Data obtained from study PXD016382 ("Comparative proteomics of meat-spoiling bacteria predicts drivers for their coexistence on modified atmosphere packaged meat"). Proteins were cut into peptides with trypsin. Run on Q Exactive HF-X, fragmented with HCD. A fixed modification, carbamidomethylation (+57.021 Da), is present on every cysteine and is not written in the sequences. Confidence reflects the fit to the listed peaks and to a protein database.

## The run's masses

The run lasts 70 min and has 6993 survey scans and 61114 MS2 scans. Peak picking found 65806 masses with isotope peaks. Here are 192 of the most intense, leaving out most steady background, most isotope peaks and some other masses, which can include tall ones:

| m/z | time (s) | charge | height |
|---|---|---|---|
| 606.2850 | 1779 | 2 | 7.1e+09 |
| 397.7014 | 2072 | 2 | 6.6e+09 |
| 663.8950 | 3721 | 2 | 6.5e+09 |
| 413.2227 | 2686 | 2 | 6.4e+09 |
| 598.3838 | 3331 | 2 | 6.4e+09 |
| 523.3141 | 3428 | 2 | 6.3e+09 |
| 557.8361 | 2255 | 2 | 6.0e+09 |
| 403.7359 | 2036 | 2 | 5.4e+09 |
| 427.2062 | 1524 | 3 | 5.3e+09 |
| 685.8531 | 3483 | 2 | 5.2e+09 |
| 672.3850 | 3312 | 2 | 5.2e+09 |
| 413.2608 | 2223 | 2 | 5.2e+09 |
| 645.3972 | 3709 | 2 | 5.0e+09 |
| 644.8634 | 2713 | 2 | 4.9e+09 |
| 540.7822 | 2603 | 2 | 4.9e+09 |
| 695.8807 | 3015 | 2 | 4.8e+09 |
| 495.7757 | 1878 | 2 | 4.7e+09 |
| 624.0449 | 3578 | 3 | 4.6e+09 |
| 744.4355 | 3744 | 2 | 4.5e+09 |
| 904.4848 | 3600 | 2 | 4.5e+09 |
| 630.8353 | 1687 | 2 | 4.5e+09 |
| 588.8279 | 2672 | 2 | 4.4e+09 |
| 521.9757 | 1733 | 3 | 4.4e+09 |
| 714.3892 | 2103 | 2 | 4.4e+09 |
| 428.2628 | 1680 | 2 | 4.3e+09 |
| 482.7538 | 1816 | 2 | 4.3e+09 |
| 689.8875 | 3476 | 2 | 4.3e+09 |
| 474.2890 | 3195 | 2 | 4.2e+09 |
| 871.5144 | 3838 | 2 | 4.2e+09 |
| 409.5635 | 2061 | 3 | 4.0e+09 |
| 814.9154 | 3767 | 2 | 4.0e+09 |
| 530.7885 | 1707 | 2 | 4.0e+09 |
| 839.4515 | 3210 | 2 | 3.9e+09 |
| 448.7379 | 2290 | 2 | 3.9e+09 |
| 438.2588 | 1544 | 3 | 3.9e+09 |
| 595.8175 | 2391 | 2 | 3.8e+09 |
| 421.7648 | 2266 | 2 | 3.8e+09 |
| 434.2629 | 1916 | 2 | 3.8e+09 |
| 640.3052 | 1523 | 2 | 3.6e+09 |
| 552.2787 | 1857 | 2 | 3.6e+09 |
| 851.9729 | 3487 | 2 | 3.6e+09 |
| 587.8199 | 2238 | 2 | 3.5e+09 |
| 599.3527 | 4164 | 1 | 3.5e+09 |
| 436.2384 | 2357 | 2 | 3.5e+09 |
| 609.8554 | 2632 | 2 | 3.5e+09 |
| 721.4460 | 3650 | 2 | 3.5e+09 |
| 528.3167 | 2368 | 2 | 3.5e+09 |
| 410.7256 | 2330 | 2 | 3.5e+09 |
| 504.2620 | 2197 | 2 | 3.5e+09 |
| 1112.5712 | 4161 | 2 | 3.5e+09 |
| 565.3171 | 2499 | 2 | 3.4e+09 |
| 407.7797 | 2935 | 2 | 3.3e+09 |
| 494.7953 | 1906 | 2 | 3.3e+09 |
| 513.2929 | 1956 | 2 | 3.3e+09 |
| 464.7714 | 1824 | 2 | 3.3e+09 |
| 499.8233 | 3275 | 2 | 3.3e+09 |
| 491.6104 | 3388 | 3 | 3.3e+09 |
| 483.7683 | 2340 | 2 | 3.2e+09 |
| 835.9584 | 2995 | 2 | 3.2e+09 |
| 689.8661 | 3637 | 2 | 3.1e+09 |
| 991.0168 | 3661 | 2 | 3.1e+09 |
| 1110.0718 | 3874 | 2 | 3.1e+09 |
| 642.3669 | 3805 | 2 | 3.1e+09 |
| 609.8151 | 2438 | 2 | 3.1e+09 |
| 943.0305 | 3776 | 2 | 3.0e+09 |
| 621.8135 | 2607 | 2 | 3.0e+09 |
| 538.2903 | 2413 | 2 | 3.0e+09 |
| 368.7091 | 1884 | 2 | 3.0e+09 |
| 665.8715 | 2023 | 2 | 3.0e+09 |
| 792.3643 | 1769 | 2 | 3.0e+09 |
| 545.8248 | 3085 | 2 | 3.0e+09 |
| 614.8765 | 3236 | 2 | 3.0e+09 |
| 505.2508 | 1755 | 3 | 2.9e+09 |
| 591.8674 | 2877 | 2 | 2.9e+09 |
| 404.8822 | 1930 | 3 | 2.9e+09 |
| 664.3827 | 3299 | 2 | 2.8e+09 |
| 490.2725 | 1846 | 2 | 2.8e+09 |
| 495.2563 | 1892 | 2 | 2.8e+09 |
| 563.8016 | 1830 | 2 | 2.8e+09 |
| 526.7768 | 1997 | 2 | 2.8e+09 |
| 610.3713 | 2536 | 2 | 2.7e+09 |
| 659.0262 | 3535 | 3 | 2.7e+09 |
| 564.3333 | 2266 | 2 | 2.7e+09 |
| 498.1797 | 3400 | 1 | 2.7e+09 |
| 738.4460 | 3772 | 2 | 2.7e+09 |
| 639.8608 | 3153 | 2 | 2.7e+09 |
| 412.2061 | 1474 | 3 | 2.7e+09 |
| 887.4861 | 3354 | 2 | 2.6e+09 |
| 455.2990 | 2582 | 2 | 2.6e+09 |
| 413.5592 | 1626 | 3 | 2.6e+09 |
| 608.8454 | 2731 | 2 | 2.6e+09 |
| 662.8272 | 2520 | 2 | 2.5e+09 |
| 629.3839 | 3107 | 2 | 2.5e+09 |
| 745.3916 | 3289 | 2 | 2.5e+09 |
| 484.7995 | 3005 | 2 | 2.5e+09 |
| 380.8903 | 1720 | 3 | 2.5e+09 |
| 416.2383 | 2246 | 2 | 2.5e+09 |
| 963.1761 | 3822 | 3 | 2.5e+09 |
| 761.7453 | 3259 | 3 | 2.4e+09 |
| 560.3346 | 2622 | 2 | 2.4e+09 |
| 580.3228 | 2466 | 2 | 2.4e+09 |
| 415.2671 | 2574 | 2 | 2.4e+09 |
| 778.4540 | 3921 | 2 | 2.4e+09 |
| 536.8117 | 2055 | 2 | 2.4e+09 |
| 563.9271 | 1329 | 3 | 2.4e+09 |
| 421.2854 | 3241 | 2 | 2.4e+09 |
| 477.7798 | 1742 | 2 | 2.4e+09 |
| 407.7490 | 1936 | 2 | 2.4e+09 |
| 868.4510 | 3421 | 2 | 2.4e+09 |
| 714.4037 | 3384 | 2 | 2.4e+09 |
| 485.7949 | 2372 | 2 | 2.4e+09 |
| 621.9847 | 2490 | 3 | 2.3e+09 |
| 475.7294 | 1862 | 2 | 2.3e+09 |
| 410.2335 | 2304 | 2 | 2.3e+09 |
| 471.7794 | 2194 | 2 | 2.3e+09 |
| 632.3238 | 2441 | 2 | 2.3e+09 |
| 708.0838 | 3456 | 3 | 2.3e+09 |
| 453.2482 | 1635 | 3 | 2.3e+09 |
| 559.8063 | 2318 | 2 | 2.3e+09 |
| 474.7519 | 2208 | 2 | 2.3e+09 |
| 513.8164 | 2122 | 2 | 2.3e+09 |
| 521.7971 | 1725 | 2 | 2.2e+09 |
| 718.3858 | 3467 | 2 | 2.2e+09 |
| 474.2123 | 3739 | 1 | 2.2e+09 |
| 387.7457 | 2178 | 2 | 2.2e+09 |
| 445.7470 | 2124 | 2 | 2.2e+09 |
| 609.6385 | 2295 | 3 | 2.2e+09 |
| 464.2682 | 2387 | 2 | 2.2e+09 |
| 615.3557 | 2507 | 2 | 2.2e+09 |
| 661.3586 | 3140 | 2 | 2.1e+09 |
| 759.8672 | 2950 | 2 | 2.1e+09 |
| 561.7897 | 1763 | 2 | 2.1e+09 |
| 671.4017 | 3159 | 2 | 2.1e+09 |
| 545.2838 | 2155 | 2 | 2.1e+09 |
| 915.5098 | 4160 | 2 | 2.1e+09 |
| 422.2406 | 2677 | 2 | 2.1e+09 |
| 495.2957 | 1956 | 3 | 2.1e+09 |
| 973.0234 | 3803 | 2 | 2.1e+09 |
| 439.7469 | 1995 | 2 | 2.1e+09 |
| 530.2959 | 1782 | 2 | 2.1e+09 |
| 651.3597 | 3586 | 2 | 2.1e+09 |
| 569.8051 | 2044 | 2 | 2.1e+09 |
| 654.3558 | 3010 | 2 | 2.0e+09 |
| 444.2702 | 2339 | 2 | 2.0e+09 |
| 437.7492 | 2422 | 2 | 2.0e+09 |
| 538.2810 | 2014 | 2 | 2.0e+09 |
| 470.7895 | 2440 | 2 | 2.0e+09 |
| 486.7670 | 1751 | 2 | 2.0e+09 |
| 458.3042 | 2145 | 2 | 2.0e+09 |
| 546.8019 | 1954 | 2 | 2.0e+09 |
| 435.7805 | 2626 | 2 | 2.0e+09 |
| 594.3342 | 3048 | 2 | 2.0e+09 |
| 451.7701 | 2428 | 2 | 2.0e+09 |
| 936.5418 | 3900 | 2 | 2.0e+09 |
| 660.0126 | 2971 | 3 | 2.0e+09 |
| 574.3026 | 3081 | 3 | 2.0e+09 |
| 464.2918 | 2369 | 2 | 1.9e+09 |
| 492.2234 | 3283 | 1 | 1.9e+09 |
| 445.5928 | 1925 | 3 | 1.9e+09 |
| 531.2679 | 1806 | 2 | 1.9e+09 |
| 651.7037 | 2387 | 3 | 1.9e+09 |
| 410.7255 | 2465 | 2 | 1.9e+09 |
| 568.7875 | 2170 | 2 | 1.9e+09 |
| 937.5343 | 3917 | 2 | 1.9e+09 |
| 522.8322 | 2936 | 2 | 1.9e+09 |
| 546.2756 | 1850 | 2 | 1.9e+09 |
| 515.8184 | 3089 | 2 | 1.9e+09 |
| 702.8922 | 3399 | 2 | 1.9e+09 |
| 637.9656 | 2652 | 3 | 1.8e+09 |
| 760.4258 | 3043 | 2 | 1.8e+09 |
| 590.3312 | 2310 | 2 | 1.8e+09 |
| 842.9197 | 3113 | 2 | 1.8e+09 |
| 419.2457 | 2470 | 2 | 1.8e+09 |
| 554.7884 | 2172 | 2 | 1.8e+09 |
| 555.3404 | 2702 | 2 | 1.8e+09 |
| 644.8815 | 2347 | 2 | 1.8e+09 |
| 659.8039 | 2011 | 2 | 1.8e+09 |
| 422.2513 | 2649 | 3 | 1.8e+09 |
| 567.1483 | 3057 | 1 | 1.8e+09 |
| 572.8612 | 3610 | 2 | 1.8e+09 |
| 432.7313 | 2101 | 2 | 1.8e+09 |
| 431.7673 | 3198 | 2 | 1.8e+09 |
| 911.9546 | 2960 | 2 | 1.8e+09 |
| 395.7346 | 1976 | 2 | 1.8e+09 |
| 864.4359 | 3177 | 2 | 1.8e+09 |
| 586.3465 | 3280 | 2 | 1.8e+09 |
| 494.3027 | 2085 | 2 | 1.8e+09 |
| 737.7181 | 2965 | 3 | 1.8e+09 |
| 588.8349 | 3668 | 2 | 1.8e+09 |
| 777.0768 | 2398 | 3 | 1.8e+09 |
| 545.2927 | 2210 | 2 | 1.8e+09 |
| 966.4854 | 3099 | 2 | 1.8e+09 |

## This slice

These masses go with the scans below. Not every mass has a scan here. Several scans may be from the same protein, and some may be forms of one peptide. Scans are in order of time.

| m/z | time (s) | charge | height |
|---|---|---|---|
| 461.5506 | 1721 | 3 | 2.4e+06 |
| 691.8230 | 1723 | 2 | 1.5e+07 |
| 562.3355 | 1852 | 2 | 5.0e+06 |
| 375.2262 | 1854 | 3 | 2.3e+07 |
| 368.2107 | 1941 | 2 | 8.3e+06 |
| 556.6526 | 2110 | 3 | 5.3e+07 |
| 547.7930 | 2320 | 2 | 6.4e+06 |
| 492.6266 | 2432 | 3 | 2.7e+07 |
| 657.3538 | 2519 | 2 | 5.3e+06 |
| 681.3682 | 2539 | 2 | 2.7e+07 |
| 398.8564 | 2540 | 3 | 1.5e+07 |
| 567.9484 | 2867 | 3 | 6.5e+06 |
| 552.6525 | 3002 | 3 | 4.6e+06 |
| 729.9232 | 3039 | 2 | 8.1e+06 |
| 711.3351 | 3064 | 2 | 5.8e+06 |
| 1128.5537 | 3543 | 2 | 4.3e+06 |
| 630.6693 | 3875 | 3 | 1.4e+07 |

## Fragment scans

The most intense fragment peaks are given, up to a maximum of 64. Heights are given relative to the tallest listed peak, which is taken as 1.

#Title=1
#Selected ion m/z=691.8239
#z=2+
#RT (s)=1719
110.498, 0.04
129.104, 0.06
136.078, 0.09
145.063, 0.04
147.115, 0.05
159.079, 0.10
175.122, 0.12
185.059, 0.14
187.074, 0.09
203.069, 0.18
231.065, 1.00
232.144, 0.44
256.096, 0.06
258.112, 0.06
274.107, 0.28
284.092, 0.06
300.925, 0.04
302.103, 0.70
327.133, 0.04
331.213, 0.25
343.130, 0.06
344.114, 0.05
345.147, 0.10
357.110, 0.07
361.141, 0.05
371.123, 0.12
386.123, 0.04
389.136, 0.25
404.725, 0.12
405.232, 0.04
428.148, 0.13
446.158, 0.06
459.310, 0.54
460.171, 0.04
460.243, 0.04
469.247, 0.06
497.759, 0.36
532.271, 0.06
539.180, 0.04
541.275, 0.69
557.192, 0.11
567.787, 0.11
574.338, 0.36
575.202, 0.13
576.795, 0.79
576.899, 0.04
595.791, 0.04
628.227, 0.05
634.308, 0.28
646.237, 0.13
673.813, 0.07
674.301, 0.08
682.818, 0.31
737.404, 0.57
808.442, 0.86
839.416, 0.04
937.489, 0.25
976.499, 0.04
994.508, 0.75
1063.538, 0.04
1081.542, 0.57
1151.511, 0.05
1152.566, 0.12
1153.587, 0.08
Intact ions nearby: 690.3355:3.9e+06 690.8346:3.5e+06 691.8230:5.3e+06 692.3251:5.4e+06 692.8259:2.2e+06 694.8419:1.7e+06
Suggested sequence: DDASGEAYDKVGR
Conf.: 99%
Peak annotations: 136.08 Y immonium | 145.06 internal SG | 159.08 internal AS | 175.12 y1 | 187.07 internal DA | 203.07 a2 | 231.07 b2 | 232.14 y2 | 258.11 internal GEA | 274.11 a3 | 284.09 b3-H2O | 302.10 b3 | 331.21 y3 | 345.15 internal ASGE | 361.14 a4 | 371.12 b4-H2O | 389.14 b4 | 404.73 y7++ | 428.15 b5-H2O | 446.16 b5 | 459.31 y4 | 460.24 y8-H2O++ | 469.25 y8++ | 497.76 y9++ | 532.27 y10-H2O++ | 541.28 y10++ | 557.19 b6-H2O | 567.79 y11-H2O++ | 574.34 y5 | 575.20 b6 | 576.80 y11++ | 628.23 b7-H2O | 634.31 y12++ | 646.24 b7 | 682.82 parent-H2O++ | 737.40 y6 | 808.44 y7 | 937.49 y8 | 976.50 y9-H2O | 994.51 y9 | 1063.54 y10-H2O | 1081.54 y10 | 1151.51 b11

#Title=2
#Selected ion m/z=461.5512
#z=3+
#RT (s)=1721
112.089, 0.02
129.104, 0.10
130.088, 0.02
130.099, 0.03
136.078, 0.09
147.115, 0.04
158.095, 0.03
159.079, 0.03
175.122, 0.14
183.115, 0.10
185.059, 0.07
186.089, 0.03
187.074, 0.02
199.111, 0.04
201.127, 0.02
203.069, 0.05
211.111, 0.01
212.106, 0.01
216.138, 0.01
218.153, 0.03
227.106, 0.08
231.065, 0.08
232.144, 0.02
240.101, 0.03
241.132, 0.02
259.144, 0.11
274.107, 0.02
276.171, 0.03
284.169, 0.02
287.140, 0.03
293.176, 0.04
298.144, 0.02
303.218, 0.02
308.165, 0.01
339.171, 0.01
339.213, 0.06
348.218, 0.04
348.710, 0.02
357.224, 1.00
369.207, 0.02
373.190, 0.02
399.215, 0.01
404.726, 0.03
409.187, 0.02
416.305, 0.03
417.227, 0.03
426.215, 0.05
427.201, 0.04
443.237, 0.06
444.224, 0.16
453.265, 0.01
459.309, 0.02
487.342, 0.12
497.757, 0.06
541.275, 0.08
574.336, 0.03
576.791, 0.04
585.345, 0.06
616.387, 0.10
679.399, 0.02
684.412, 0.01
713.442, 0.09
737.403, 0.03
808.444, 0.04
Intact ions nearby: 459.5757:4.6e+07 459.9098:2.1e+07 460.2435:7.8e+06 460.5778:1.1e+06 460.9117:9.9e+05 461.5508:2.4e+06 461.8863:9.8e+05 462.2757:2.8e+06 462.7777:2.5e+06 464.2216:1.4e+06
Same neutral mass as scan 1, in a different charge state and at about the same time. Shared peaks include scan 1's y4, y5, y6, y7, y7++, y9++, y10++ and y11++.
Suggested sequence: DDASGEAYDKVGR
Conf.: 99%
Peak annotations: 112.09 R-NH3 immonium | 136.08 Y immonium | 158.10 y1-NH3 | 175.12 y1 | 203.07 a2 | 231.07 b2 | 232.14 y2 | 274.11 a3 | 369.21 y6++ | 404.73 y7++ | 459.31 y4 | 497.76 y9++ | 541.28 y10++ | 574.34 y5 | 576.79 y11++ | 737.40 y6 | 808.44 y7

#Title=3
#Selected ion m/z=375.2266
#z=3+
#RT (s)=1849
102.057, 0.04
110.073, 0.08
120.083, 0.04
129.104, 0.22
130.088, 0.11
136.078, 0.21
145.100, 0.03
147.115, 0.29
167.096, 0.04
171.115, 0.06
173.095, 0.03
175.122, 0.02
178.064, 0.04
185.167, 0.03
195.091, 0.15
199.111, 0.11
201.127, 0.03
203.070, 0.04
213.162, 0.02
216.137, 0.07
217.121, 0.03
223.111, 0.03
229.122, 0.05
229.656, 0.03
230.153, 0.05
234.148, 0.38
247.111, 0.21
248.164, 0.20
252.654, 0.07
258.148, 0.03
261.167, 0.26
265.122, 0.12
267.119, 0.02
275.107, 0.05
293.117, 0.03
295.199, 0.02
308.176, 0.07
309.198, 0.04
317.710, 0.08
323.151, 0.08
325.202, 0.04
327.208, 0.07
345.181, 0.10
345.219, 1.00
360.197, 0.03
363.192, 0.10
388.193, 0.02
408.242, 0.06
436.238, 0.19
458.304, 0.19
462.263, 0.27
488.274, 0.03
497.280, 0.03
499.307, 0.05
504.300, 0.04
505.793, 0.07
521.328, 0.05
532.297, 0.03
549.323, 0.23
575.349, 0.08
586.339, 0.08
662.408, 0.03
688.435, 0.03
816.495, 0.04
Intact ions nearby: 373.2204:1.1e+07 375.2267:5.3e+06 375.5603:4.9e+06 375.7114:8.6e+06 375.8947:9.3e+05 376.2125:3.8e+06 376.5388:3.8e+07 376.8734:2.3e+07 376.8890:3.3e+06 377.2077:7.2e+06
Suggested sequence: LGHQIIVESK
Conf.: 99%
Peak annotations: 102.06 E immonium | 110.07 H immonium | 129.10 y1-H2O | 130.09 y1-NH3 | 147.12 y1 | 171.12 b2 | 173.10 y3-H2O++ | 216.14 y2-H2O | 217.12 y2-NH3 | 234.15 y2 | 308.18 b3 | 323.15 internal GHQ | 345.18 y3-H2O | 363.19 y3 | 408.24 a4 | 436.24 b4 | 462.26 y4 | 497.28 y9-NH3++ | 505.79 y9++ | 521.33 a5 | 532.30 b5-NH3 | 549.32 b5 | 575.35 y5 | 662.41 b6 | 688.44 y6 | 816.50 y7

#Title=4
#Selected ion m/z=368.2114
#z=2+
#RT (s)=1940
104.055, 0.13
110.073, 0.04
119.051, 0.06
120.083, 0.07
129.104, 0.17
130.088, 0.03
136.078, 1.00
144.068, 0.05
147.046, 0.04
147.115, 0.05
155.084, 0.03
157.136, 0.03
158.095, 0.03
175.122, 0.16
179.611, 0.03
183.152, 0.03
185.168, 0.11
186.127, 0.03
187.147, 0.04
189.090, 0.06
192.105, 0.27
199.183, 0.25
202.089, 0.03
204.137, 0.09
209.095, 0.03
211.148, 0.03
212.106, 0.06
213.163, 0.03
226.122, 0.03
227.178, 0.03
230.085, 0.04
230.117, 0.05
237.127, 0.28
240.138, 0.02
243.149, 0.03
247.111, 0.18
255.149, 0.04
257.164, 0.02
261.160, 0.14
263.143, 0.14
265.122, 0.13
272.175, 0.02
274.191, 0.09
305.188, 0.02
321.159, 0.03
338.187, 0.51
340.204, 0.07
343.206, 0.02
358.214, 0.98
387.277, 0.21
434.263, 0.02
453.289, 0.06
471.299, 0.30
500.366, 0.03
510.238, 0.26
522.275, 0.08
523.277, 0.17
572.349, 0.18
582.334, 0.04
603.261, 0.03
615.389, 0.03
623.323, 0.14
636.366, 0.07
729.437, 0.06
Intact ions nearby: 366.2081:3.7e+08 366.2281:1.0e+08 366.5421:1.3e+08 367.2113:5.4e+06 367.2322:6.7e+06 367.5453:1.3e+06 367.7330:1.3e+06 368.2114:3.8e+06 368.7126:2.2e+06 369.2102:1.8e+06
Suggested sequence: YTLPGGK
Conf.: 99%
Peak annotations: 129.10 y1-H2O | 130.09 y1-NH3 | 136.08 Y immonium | 147.12 y1 | 155.08 internal PG | 179.61 y4++ | 183.15 internal LP-CO | 186.13 y2-H2O | 204.14 y2 | 211.15 internal LP | 212.11 internal PGG | 237.13 a2 | 243.15 y3-H2O | 247.11 b2-H2O | 261.16 y3 | 265.12 b2 | 340.20 y4-H2O | 358.21 y4 | 471.30 y5 | 572.35 y6

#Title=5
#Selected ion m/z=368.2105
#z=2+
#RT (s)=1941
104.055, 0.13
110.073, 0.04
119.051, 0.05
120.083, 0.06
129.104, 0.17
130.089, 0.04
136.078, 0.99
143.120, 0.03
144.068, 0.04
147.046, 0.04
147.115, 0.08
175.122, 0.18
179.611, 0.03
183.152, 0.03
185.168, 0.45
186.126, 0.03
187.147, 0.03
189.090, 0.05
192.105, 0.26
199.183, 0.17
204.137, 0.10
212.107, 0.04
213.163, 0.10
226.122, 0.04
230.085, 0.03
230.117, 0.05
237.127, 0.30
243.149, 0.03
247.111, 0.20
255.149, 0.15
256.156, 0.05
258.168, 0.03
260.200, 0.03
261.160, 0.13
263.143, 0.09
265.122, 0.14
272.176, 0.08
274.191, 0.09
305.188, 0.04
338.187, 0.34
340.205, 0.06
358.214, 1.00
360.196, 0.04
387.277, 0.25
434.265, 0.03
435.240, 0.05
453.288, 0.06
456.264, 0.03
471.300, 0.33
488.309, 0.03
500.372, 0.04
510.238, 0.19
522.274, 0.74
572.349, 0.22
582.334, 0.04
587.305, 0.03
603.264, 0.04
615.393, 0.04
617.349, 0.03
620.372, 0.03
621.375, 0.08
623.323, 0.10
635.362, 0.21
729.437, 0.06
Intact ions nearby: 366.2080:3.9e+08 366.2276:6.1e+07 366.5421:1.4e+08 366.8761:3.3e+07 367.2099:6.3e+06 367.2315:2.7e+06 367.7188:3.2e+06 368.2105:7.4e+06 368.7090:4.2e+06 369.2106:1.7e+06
The same precursor as scan 4 and at about the same time. Shared peaks include scan 4's b2, y1, y2, y3, y4, y4++, y5 and y6.
Suggested sequence: YTLPGGK
Conf.: 99%
Peak annotations: 129.10 y1-H2O | 130.09 y1-NH3 | 136.08 Y immonium | 147.12 y1 | 179.61 y4++ | 186.13 y2-H2O | 204.14 y2 | 212.11 internal PGG | 237.13 a2 | 243.15 y3-H2O | 247.11 b2-H2O | 261.16 y3 | 265.12 b2 | 340.21 y4-H2O | 358.21 y4 | 360.20 b3-H2O | 471.30 y5 | 572.35 y6

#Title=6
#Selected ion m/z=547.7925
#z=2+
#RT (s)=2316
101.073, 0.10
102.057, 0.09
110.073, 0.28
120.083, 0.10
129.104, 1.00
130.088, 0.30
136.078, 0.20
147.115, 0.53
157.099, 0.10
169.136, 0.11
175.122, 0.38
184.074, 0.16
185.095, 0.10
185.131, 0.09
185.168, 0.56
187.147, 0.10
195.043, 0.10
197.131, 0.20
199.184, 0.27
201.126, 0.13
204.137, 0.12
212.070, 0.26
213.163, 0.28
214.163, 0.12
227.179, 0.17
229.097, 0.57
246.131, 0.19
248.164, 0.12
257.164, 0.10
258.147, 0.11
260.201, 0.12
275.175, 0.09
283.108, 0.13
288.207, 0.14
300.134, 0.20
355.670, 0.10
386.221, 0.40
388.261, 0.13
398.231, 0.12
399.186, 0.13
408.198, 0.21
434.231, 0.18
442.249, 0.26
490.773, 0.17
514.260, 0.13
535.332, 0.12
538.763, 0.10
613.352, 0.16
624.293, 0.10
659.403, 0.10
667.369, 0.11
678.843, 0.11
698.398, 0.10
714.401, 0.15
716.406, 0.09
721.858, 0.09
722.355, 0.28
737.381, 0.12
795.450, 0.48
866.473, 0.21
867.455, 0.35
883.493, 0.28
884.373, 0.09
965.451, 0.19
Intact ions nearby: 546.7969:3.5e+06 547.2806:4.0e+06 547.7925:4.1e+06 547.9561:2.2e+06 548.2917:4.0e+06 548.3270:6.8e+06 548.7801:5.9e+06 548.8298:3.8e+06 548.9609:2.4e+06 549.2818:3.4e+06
Suggested sequence: NNAPYFIQK
Conf.: 99%
Peak annotations: 101.07 Q immonium | 120.08 F immonium | 129.10 y1-H2O | 130.09 y1-NH3 | 136.08 Y immonium | 147.12 y1 | 212.07 b2-NH3 | 229.10 b2 | 257.16 y2-H2O | 258.15 y2-NH3 | 275.18 y2 | 283.11 b3-NH3 | 300.13 b3 | 388.26 y3 | 398.23 y6++ | 408.20 internal PYF | 490.77 y8++ | 535.33 y4 | 698.40 y5 | 795.45 y6

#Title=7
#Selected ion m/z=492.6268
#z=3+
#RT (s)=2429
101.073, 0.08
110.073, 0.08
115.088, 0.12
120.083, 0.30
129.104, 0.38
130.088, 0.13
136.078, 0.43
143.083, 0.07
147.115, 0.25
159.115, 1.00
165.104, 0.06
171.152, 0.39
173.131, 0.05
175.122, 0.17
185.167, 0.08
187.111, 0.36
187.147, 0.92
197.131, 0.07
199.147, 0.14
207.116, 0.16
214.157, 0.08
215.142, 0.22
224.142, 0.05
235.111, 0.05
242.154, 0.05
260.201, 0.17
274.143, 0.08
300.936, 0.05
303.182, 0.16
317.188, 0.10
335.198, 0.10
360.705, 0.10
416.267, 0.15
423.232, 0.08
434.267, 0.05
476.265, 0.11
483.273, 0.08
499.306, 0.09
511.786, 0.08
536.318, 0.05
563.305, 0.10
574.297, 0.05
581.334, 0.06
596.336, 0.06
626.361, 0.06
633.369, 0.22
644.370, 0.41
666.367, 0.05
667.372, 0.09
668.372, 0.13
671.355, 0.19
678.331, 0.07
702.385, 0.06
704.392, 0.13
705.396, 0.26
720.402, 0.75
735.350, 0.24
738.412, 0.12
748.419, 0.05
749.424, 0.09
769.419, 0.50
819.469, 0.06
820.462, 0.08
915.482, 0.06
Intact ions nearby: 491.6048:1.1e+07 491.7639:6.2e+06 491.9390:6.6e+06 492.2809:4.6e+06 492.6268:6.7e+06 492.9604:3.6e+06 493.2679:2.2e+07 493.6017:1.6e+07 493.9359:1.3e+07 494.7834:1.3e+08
Suggested sequence: QLVLAGGVAANHGLR
Conf.: 90%
Peak annotations: 101.07 a1 | 110.07 H immonium | 175.12 y1 | 214.16 a2 | 224.14 b2-H2O | 242.15 b2 | 476.27 y10++ | 511.79 y11++ | 596.34 y5 | 667.37 y6 | 738.41 y7 | 820.46 y8-NH3
Probable second peptide in the scan: KLSISDVGDM(ox)IQR, charge 3, m/z 493.27; its peaks: 303.18 y2 | 416.27 y3 | 563.31 y4 | 644.37 b6 | 678.33 y5

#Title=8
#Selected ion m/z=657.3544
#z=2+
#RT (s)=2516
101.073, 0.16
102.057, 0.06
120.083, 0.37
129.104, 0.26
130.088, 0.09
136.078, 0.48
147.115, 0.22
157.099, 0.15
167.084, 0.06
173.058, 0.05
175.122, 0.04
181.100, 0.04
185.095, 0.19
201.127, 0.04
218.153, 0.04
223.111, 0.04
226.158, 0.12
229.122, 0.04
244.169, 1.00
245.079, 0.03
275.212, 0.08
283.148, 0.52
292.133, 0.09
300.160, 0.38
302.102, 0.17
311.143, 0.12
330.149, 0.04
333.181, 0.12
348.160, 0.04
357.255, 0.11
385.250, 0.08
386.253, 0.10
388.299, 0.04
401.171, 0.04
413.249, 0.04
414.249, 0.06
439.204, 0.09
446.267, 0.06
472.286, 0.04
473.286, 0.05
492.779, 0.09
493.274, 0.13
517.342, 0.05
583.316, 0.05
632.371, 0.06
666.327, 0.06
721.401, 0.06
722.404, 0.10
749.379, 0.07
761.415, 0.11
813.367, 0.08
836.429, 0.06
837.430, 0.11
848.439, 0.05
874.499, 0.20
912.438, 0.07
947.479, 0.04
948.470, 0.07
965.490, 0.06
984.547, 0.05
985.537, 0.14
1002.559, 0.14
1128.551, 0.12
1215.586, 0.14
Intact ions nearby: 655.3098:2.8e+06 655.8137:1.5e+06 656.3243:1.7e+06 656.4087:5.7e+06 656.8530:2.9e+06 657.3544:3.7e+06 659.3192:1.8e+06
Suggested sequence: FYQLEDELKK at M+1
Conf.: 99%
Peak annotations: 101.07 Q immonium | 102.06 E immonium | 120.08 F immonium | 129.10 y1-H2O | 130.09 y1-NH3 | 136.08 Y immonium | 147.12 y1 | 275.21 y2 | 283.15 a2 | 311.14 b2 | 388.30 y3 | 439.20 b3 | 492.78 y8-H2O++ | 493.27 y8-NH3++ | 517.34 y4 | 583.32 y9++ | 632.37 y5 | 761.42 y6 | 874.50 y7 | 984.55 y8-H2O | 985.54 y8-NH3 | 1002.56 y8

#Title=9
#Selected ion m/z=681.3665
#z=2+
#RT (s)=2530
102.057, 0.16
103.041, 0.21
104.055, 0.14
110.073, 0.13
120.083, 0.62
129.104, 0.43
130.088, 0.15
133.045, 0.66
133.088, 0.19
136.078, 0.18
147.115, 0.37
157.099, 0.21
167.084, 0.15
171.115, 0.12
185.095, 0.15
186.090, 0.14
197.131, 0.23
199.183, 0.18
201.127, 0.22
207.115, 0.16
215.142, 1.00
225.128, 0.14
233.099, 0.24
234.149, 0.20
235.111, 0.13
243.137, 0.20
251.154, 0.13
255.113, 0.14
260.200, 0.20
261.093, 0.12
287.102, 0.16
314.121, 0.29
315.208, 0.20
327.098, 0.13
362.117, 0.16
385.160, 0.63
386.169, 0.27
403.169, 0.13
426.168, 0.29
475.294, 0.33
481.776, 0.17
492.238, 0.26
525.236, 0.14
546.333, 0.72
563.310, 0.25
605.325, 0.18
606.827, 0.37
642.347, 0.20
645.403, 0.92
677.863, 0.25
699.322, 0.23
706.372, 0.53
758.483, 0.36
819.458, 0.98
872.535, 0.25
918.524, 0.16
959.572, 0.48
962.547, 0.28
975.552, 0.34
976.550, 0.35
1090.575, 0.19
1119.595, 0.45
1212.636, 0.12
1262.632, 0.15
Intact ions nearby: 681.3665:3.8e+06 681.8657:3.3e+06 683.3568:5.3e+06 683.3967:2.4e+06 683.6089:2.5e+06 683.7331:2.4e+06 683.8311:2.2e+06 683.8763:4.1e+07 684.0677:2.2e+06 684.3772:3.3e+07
Suggested sequence: EICSNIVASQIK
Conf.: 99%
Peak annotations: 102.06 a1 | 129.10 y1-H2O | 130.09 y1-NH3 | 133.05 C(cam) immonium | 147.12 y1 | 215.14 a2 | 225.13 b2-H2O | 243.14 b2 | 260.20 y2 | 362.12 internal CSN | 385.16 b3-H2O | 403.17 b3 | 475.29 y4 | 546.33 y5 | 645.40 y6 | 699.32 b6-H2O | 758.48 y7 | 872.54 y8 | 959.57 y9 | 1119.60 y10

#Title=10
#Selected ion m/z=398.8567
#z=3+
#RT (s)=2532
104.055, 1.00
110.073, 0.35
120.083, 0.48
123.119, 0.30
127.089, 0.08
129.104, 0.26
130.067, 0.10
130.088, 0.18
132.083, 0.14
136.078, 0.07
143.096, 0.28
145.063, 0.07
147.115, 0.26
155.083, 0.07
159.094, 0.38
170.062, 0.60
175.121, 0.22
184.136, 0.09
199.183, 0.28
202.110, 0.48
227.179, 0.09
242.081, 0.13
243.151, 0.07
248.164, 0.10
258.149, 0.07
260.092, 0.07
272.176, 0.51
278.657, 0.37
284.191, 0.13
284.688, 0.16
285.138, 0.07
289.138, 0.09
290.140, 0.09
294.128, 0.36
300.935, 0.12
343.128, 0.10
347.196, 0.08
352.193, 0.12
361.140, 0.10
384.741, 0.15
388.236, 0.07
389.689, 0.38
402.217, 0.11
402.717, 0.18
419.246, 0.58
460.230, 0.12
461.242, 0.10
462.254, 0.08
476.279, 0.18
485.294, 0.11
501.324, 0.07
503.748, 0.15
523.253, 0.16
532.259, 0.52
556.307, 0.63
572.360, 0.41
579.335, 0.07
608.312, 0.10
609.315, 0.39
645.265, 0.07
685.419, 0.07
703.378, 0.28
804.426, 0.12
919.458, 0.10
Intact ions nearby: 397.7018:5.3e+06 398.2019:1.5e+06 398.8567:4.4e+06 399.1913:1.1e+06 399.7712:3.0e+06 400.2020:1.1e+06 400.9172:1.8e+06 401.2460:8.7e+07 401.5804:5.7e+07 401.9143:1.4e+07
Suggested sequence: MGSDTFHFPR
Conf.: 99%
Peak annotations: 104.06 M immonium | 110.07 H immonium | 120.08 F immonium | 145.06 internal GS | 175.12 y1 | 242.08 internal GSD-H2O | 260.09 internal GSD | 272.18 y2 | 278.66 y4++ | 285.14 internal FH | 352.19 y5++ | 361.14 internal GSDT | 402.22 y3-NH3 | 402.72 y6++ | 419.25 y3 | 460.23 y7++ | 503.75 y8++ | 523.25 y9-H2O++ | 532.26 y9++ | 556.31 y4 | 703.38 y5 | 804.43 y6 | 919.46 y7

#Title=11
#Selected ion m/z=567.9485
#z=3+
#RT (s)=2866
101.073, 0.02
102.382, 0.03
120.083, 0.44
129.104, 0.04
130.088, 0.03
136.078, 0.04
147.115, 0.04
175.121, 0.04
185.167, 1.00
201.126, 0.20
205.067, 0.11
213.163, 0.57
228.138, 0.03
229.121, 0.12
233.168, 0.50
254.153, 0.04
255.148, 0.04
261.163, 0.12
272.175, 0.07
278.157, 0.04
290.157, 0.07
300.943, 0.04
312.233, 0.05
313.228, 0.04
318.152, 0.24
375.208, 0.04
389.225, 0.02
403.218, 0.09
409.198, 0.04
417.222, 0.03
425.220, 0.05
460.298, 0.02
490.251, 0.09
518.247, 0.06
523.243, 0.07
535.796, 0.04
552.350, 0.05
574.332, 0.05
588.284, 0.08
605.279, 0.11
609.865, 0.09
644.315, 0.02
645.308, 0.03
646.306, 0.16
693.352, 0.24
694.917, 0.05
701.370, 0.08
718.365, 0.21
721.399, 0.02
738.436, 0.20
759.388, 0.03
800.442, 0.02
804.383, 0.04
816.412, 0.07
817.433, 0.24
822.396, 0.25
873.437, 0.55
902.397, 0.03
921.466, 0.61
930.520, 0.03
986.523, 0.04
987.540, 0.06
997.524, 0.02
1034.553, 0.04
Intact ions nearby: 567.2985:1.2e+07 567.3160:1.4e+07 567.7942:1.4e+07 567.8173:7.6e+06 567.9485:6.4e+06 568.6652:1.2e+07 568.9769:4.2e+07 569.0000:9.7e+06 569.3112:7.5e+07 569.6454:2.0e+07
Suggested sequence: MNHYVEQVLYYSR
Conf.: 90%
Peak annotations: 101.07 Q immonium | 136.08 Y immonium | 175.12 y1 | 425.22 y3 | 588.28 y4 | 701.37 y5 | 800.44 y6 | 902.40 b7
Probable second peptide in the scan: FLGGIQDMPR, charge 2, m/z 567.30; its peaks: 261.16 b2 | 272.18 y2 | 375.21 b4 | 403.22 y3 | 518.25 y4 | 646.31 y5 | 759.39 y6 | 816.41 y7 | 873.44 y8 | 986.52 y9

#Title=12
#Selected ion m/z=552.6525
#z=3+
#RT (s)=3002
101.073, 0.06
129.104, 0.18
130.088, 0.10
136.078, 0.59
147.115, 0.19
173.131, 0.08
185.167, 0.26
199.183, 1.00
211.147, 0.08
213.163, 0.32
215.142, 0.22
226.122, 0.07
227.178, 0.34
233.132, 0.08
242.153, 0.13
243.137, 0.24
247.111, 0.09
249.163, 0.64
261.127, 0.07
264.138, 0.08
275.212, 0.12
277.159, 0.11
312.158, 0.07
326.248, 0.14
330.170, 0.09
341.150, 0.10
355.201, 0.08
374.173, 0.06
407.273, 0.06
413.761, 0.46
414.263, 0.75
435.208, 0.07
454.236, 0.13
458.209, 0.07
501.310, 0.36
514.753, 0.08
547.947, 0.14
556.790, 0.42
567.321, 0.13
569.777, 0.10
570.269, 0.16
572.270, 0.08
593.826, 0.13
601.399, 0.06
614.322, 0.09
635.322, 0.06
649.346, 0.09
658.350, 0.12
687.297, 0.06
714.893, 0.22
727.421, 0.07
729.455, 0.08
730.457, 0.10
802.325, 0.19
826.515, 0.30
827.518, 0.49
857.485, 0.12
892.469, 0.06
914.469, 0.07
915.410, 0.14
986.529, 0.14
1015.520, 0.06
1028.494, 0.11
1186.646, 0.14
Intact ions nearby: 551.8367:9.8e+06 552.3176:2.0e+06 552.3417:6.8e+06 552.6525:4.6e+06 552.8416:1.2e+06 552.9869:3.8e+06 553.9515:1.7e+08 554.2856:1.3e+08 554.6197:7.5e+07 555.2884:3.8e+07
Suggested sequence: LIIESLEDQLPEKK at M+1
Conf.: 99%
Peak annotations: 101.07 Q immonium | 129.10 y1-H2O | 130.09 y1-NH3 | 147.12 y1 | 199.18 a2 | 227.18 b2 | 242.15 y4-H2O++ | 275.21 y2 | 312.16 internal IES-H2O | 330.17 internal IES | 355.20 internal PEK | 454.24 internal DQLP | 501.31 y4 | 593.83 y10++ | 649.35 y11-H2O++ | 658.35 y11++ | 714.89 y12++ | 857.49 y7 | 986.53 y8 | 1186.65 y10

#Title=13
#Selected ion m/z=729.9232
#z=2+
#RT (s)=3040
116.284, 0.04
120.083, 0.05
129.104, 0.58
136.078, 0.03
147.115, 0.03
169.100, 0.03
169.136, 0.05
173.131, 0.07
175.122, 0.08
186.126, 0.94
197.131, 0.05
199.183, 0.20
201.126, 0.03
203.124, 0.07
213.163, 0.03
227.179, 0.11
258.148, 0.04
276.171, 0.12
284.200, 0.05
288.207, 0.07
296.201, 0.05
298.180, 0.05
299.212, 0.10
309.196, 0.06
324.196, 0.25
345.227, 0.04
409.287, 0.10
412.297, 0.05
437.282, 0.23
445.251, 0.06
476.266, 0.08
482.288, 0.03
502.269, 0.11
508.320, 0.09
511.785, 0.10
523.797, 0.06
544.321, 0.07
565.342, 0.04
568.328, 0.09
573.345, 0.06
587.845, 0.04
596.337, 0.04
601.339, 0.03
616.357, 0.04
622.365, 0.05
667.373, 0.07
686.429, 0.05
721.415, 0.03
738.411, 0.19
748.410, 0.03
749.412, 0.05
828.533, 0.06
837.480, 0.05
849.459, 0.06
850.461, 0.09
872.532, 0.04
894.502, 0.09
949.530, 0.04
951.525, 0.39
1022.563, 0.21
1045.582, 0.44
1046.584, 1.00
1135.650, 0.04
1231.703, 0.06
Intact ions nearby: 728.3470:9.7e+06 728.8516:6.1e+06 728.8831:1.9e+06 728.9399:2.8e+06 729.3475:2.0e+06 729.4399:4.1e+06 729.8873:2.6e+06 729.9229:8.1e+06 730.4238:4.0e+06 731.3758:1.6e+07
Relative to scan 7, the neutral mass is about 17.03 Da lighter. The peaks in common include scan 7's y1, y5, y6, y7, y10++ and y11++.
Suggested sequence: (pyro)-QLVLAGGVAANHGLR
Conf.: 99%
Peak annotations: 175.12 y1 | 197.13 a2 | 284.20 internal VLA | 288.21 y2 | 296.20 a3 | 324.20 b3 | 345.23 y3 | 409.29 a4 | 437.28 b4 | 476.27 y10++ | 482.29 y4 | 508.32 b5 | 511.79 y11++ | 565.34 b6 | 568.33 y12++ | 596.34 y5 | 622.37 b7 | 667.37 y6 | 721.42 parent-NH3++ | 738.41 y7 | 837.48 y8 | 894.50 y9 | 951.53 y10 | 1022.56 y11 | 1135.65 y12

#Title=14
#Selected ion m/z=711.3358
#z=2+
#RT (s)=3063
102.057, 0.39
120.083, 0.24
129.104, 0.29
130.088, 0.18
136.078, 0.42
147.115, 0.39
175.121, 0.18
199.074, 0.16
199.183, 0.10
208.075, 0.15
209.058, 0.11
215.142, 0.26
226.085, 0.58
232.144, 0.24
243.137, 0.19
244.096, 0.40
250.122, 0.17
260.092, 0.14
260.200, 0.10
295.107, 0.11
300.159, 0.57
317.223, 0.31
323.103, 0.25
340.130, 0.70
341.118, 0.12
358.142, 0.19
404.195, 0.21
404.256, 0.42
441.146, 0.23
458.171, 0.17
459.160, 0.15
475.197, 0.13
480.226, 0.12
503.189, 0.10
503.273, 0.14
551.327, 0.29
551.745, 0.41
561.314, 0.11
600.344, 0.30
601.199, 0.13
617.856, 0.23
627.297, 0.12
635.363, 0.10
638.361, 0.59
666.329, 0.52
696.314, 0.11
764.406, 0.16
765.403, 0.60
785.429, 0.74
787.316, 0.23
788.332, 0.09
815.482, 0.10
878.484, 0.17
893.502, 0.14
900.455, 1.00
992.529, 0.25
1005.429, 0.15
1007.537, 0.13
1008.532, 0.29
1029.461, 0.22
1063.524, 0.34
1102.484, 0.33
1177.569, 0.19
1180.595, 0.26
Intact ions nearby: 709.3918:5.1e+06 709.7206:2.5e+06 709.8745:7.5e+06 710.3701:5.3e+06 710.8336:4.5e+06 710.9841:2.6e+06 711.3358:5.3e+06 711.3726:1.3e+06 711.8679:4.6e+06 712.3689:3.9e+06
Suggested sequence: ENNYDFSFSGLK at M+1
Conf.: 99%
Peak annotations: 102.06 a1 | 120.08 F immonium | 129.10 y1-H2O | 130.09 y1-NH3 | 136.08 Y immonium | 147.12 y1 | 226.09 b2-H2O | 244.10 b2 | 260.20 y2 | 317.22 y3 | 340.13 b3-H2O | 341.12 b3-NH3 | 358.14 b3 | 404.26 y4 | 551.33 y5 | 638.36 y6 | 785.43 y7 | 900.46 y8 | 1063.52 y9 | 1177.57 y10

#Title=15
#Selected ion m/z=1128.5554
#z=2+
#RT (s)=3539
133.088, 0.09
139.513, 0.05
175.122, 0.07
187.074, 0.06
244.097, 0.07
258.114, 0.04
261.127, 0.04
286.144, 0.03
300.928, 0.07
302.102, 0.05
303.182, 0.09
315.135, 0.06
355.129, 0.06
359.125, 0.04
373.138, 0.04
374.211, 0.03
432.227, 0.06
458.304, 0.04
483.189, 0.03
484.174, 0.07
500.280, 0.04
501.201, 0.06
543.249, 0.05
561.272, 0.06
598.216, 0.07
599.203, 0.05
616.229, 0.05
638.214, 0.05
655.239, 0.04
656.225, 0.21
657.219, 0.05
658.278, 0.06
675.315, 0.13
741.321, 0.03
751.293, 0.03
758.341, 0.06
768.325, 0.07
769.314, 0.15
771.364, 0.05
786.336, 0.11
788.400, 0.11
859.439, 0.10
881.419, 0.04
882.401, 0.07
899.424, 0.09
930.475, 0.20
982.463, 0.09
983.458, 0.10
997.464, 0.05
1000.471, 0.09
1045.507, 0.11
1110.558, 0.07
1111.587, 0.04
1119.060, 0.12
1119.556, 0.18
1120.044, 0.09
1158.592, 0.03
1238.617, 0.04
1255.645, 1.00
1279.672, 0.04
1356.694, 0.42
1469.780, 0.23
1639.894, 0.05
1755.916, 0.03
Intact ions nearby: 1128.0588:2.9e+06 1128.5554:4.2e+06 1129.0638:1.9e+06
Suggested sequence: QDAGEDGLLTPLDAALNEEQR at M+1
Conf.: 99%
Peak annotations: 175.12 y1 | 187.07 internal DA | 244.10 b2 | 258.11 internal EQ | 286.14 internal DGL | 302.10 internal GED | 303.18 y2 | 315.14 b3 | 355.13 b4-NH3 | 359.13 internal GEDG | 373.14 internal NEE | 432.23 y3 | 483.19 b5-H2O | 484.17 b5-NH3 | 501.20 b5 | 561.27 y4 | 598.22 b6-H2O | 599.20 b6-NH3 | 616.23 b6 | 655.24 b7-H2O | 656.23 b7-NH3 | 675.32 y5 | 758.34 a8 | 768.33 b8-H2O | 769.31 b8-NH3 | 786.34 b8 | 788.40 y6 | 859.44 y7 | 881.42 b9-H2O | 882.40 b9-NH3 | 899.42 b9 | 930.48 y8 | 982.46 b10-H2O | 1000.47 b10 | 1045.51 y9 | 1119.06 parent-H2O++ | 1119.56 parent-NH3++ | 1158.59 y10 | 1238.62 y11-NH3 | 1255.65 y11 | 1356.69 y12 | 1469.78 y13 | 1639.89 y15

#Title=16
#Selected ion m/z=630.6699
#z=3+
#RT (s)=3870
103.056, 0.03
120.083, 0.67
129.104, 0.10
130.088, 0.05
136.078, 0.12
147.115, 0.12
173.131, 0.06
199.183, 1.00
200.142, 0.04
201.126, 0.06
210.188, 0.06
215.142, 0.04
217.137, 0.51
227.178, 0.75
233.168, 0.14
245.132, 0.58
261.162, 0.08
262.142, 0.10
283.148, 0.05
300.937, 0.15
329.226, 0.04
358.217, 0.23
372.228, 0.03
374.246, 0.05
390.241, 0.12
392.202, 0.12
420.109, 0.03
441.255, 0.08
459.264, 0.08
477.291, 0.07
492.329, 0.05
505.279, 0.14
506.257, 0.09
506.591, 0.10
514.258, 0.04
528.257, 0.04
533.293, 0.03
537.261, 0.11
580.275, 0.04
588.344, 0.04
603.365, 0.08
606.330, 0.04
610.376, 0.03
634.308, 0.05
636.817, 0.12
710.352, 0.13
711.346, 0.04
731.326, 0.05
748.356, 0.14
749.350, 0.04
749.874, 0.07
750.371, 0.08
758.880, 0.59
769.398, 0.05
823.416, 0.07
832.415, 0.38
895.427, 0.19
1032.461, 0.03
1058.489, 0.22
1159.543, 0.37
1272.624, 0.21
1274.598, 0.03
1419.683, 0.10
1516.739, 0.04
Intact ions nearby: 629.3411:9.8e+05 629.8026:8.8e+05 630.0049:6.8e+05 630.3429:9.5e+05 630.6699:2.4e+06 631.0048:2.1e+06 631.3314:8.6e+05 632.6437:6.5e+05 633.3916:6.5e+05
Suggested sequence: ILFPFLTYFNEDKDK
Conf.: 99%
Peak annotations: 120.08 F immonium | 129.10 y1-H2O | 130.09 y1-NH3 | 136.08 Y immonium | 147.12 y1 | 199.18 a2 | 215.14 internal LT | 217.14 internal FP-CO | 227.18 b2 | 233.17 internal LF-CO | 245.13 internal FP | 261.16 internal LF | 262.14 y2 | 358.22 internal LFP | 372.23 y3-H2O | 374.25 b3 | 390.24 y3 | 392.20 internal FPF | 459.26 internal PFLT | 506.26 y12+++ | 506.59 y12+++ iso1 | 580.28 y9++ | 634.31 y5 | 636.82 y10++ | 710.35 y11++ | 731.33 y6-NH3 | 748.36 y6 | 749.87 y12-H2O++ | 750.37 y12-NH3++ | 758.88 y12++ | 769.40 internal PFLTYF | 823.42 y13-H2O++ | 832.42 y13++ | 895.43 y7 | 1058.49 y8 | 1159.54 y9 | 1272.62 y10 | 1419.68 y11 | 1516.74 y12

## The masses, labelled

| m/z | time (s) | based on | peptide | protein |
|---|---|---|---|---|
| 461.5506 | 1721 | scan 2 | DDASGEAYDKVGR | tsaD |
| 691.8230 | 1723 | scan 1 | DDASGEAYDKVGR | tsaD |
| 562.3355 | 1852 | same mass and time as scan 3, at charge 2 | LGHQIIVESK | histidine kinase (A0A2R7ZZ88) |
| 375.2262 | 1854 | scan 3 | LGHQIIVESK | histidine kinase (A0A2R7ZZ88) |
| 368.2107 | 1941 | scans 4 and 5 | YTLPGGK | histidine kinase (A0A2R7ZZ88) |
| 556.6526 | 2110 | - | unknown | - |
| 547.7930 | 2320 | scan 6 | NNAPYFIQK | histidine kinase (A0A2R7ZZ88) |
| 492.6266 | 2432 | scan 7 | QLVLAGGVAANHGLR | tsaD |
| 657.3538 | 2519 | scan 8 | FYQLEDELKK at M+1 | histidine kinase (A0A2R7ZZ88) |
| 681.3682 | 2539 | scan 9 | EICSNIVASQIK | tsaD |
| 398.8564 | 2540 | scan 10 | MGSDTFHFPR | tsaD |
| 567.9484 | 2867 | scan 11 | MNHYVEQVLYYSR | histidine kinase (A0A2R7ZZ88) |
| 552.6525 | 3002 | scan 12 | LIIESLEDQLPEKK at M+1 | histidine kinase (A0A2R7ZZ88) |
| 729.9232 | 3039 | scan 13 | (pyro)-QLVLAGGVAANHGLR | tsaD |
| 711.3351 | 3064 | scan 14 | ENNYDFSFSGLK at M+1 | tsaD |
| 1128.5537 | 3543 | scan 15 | QDAGEDGLLTPLDAALNEEQR at M+1 | histidine kinase (A0A2R7ZZ88) |
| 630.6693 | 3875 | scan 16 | ILFPFLTYFNEDKDK | histidine kinase (A0A2R7ZZ88) |

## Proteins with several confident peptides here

- Scans 1, 2, 7, 9, 10, 13 and 14: 5 peptides of tRNA N6-adenosine threonylcarbamoyltransferase (tsaD, A0A7Z8D0S6). These scans cover residues 28-39, 163-175, 193-202, 207-218 and 267-281 of its 342 residues.
- Scans 3, 4, 5, 6, 8, 11, 12, 15 and 16: 8 peptides of histidine kinase (CKN69_08245, A0A2R7ZZ88). These scans cover residues 74-94, 141-177, 202-210, 244-250, 314-323 and 332-346 of its 349 residues.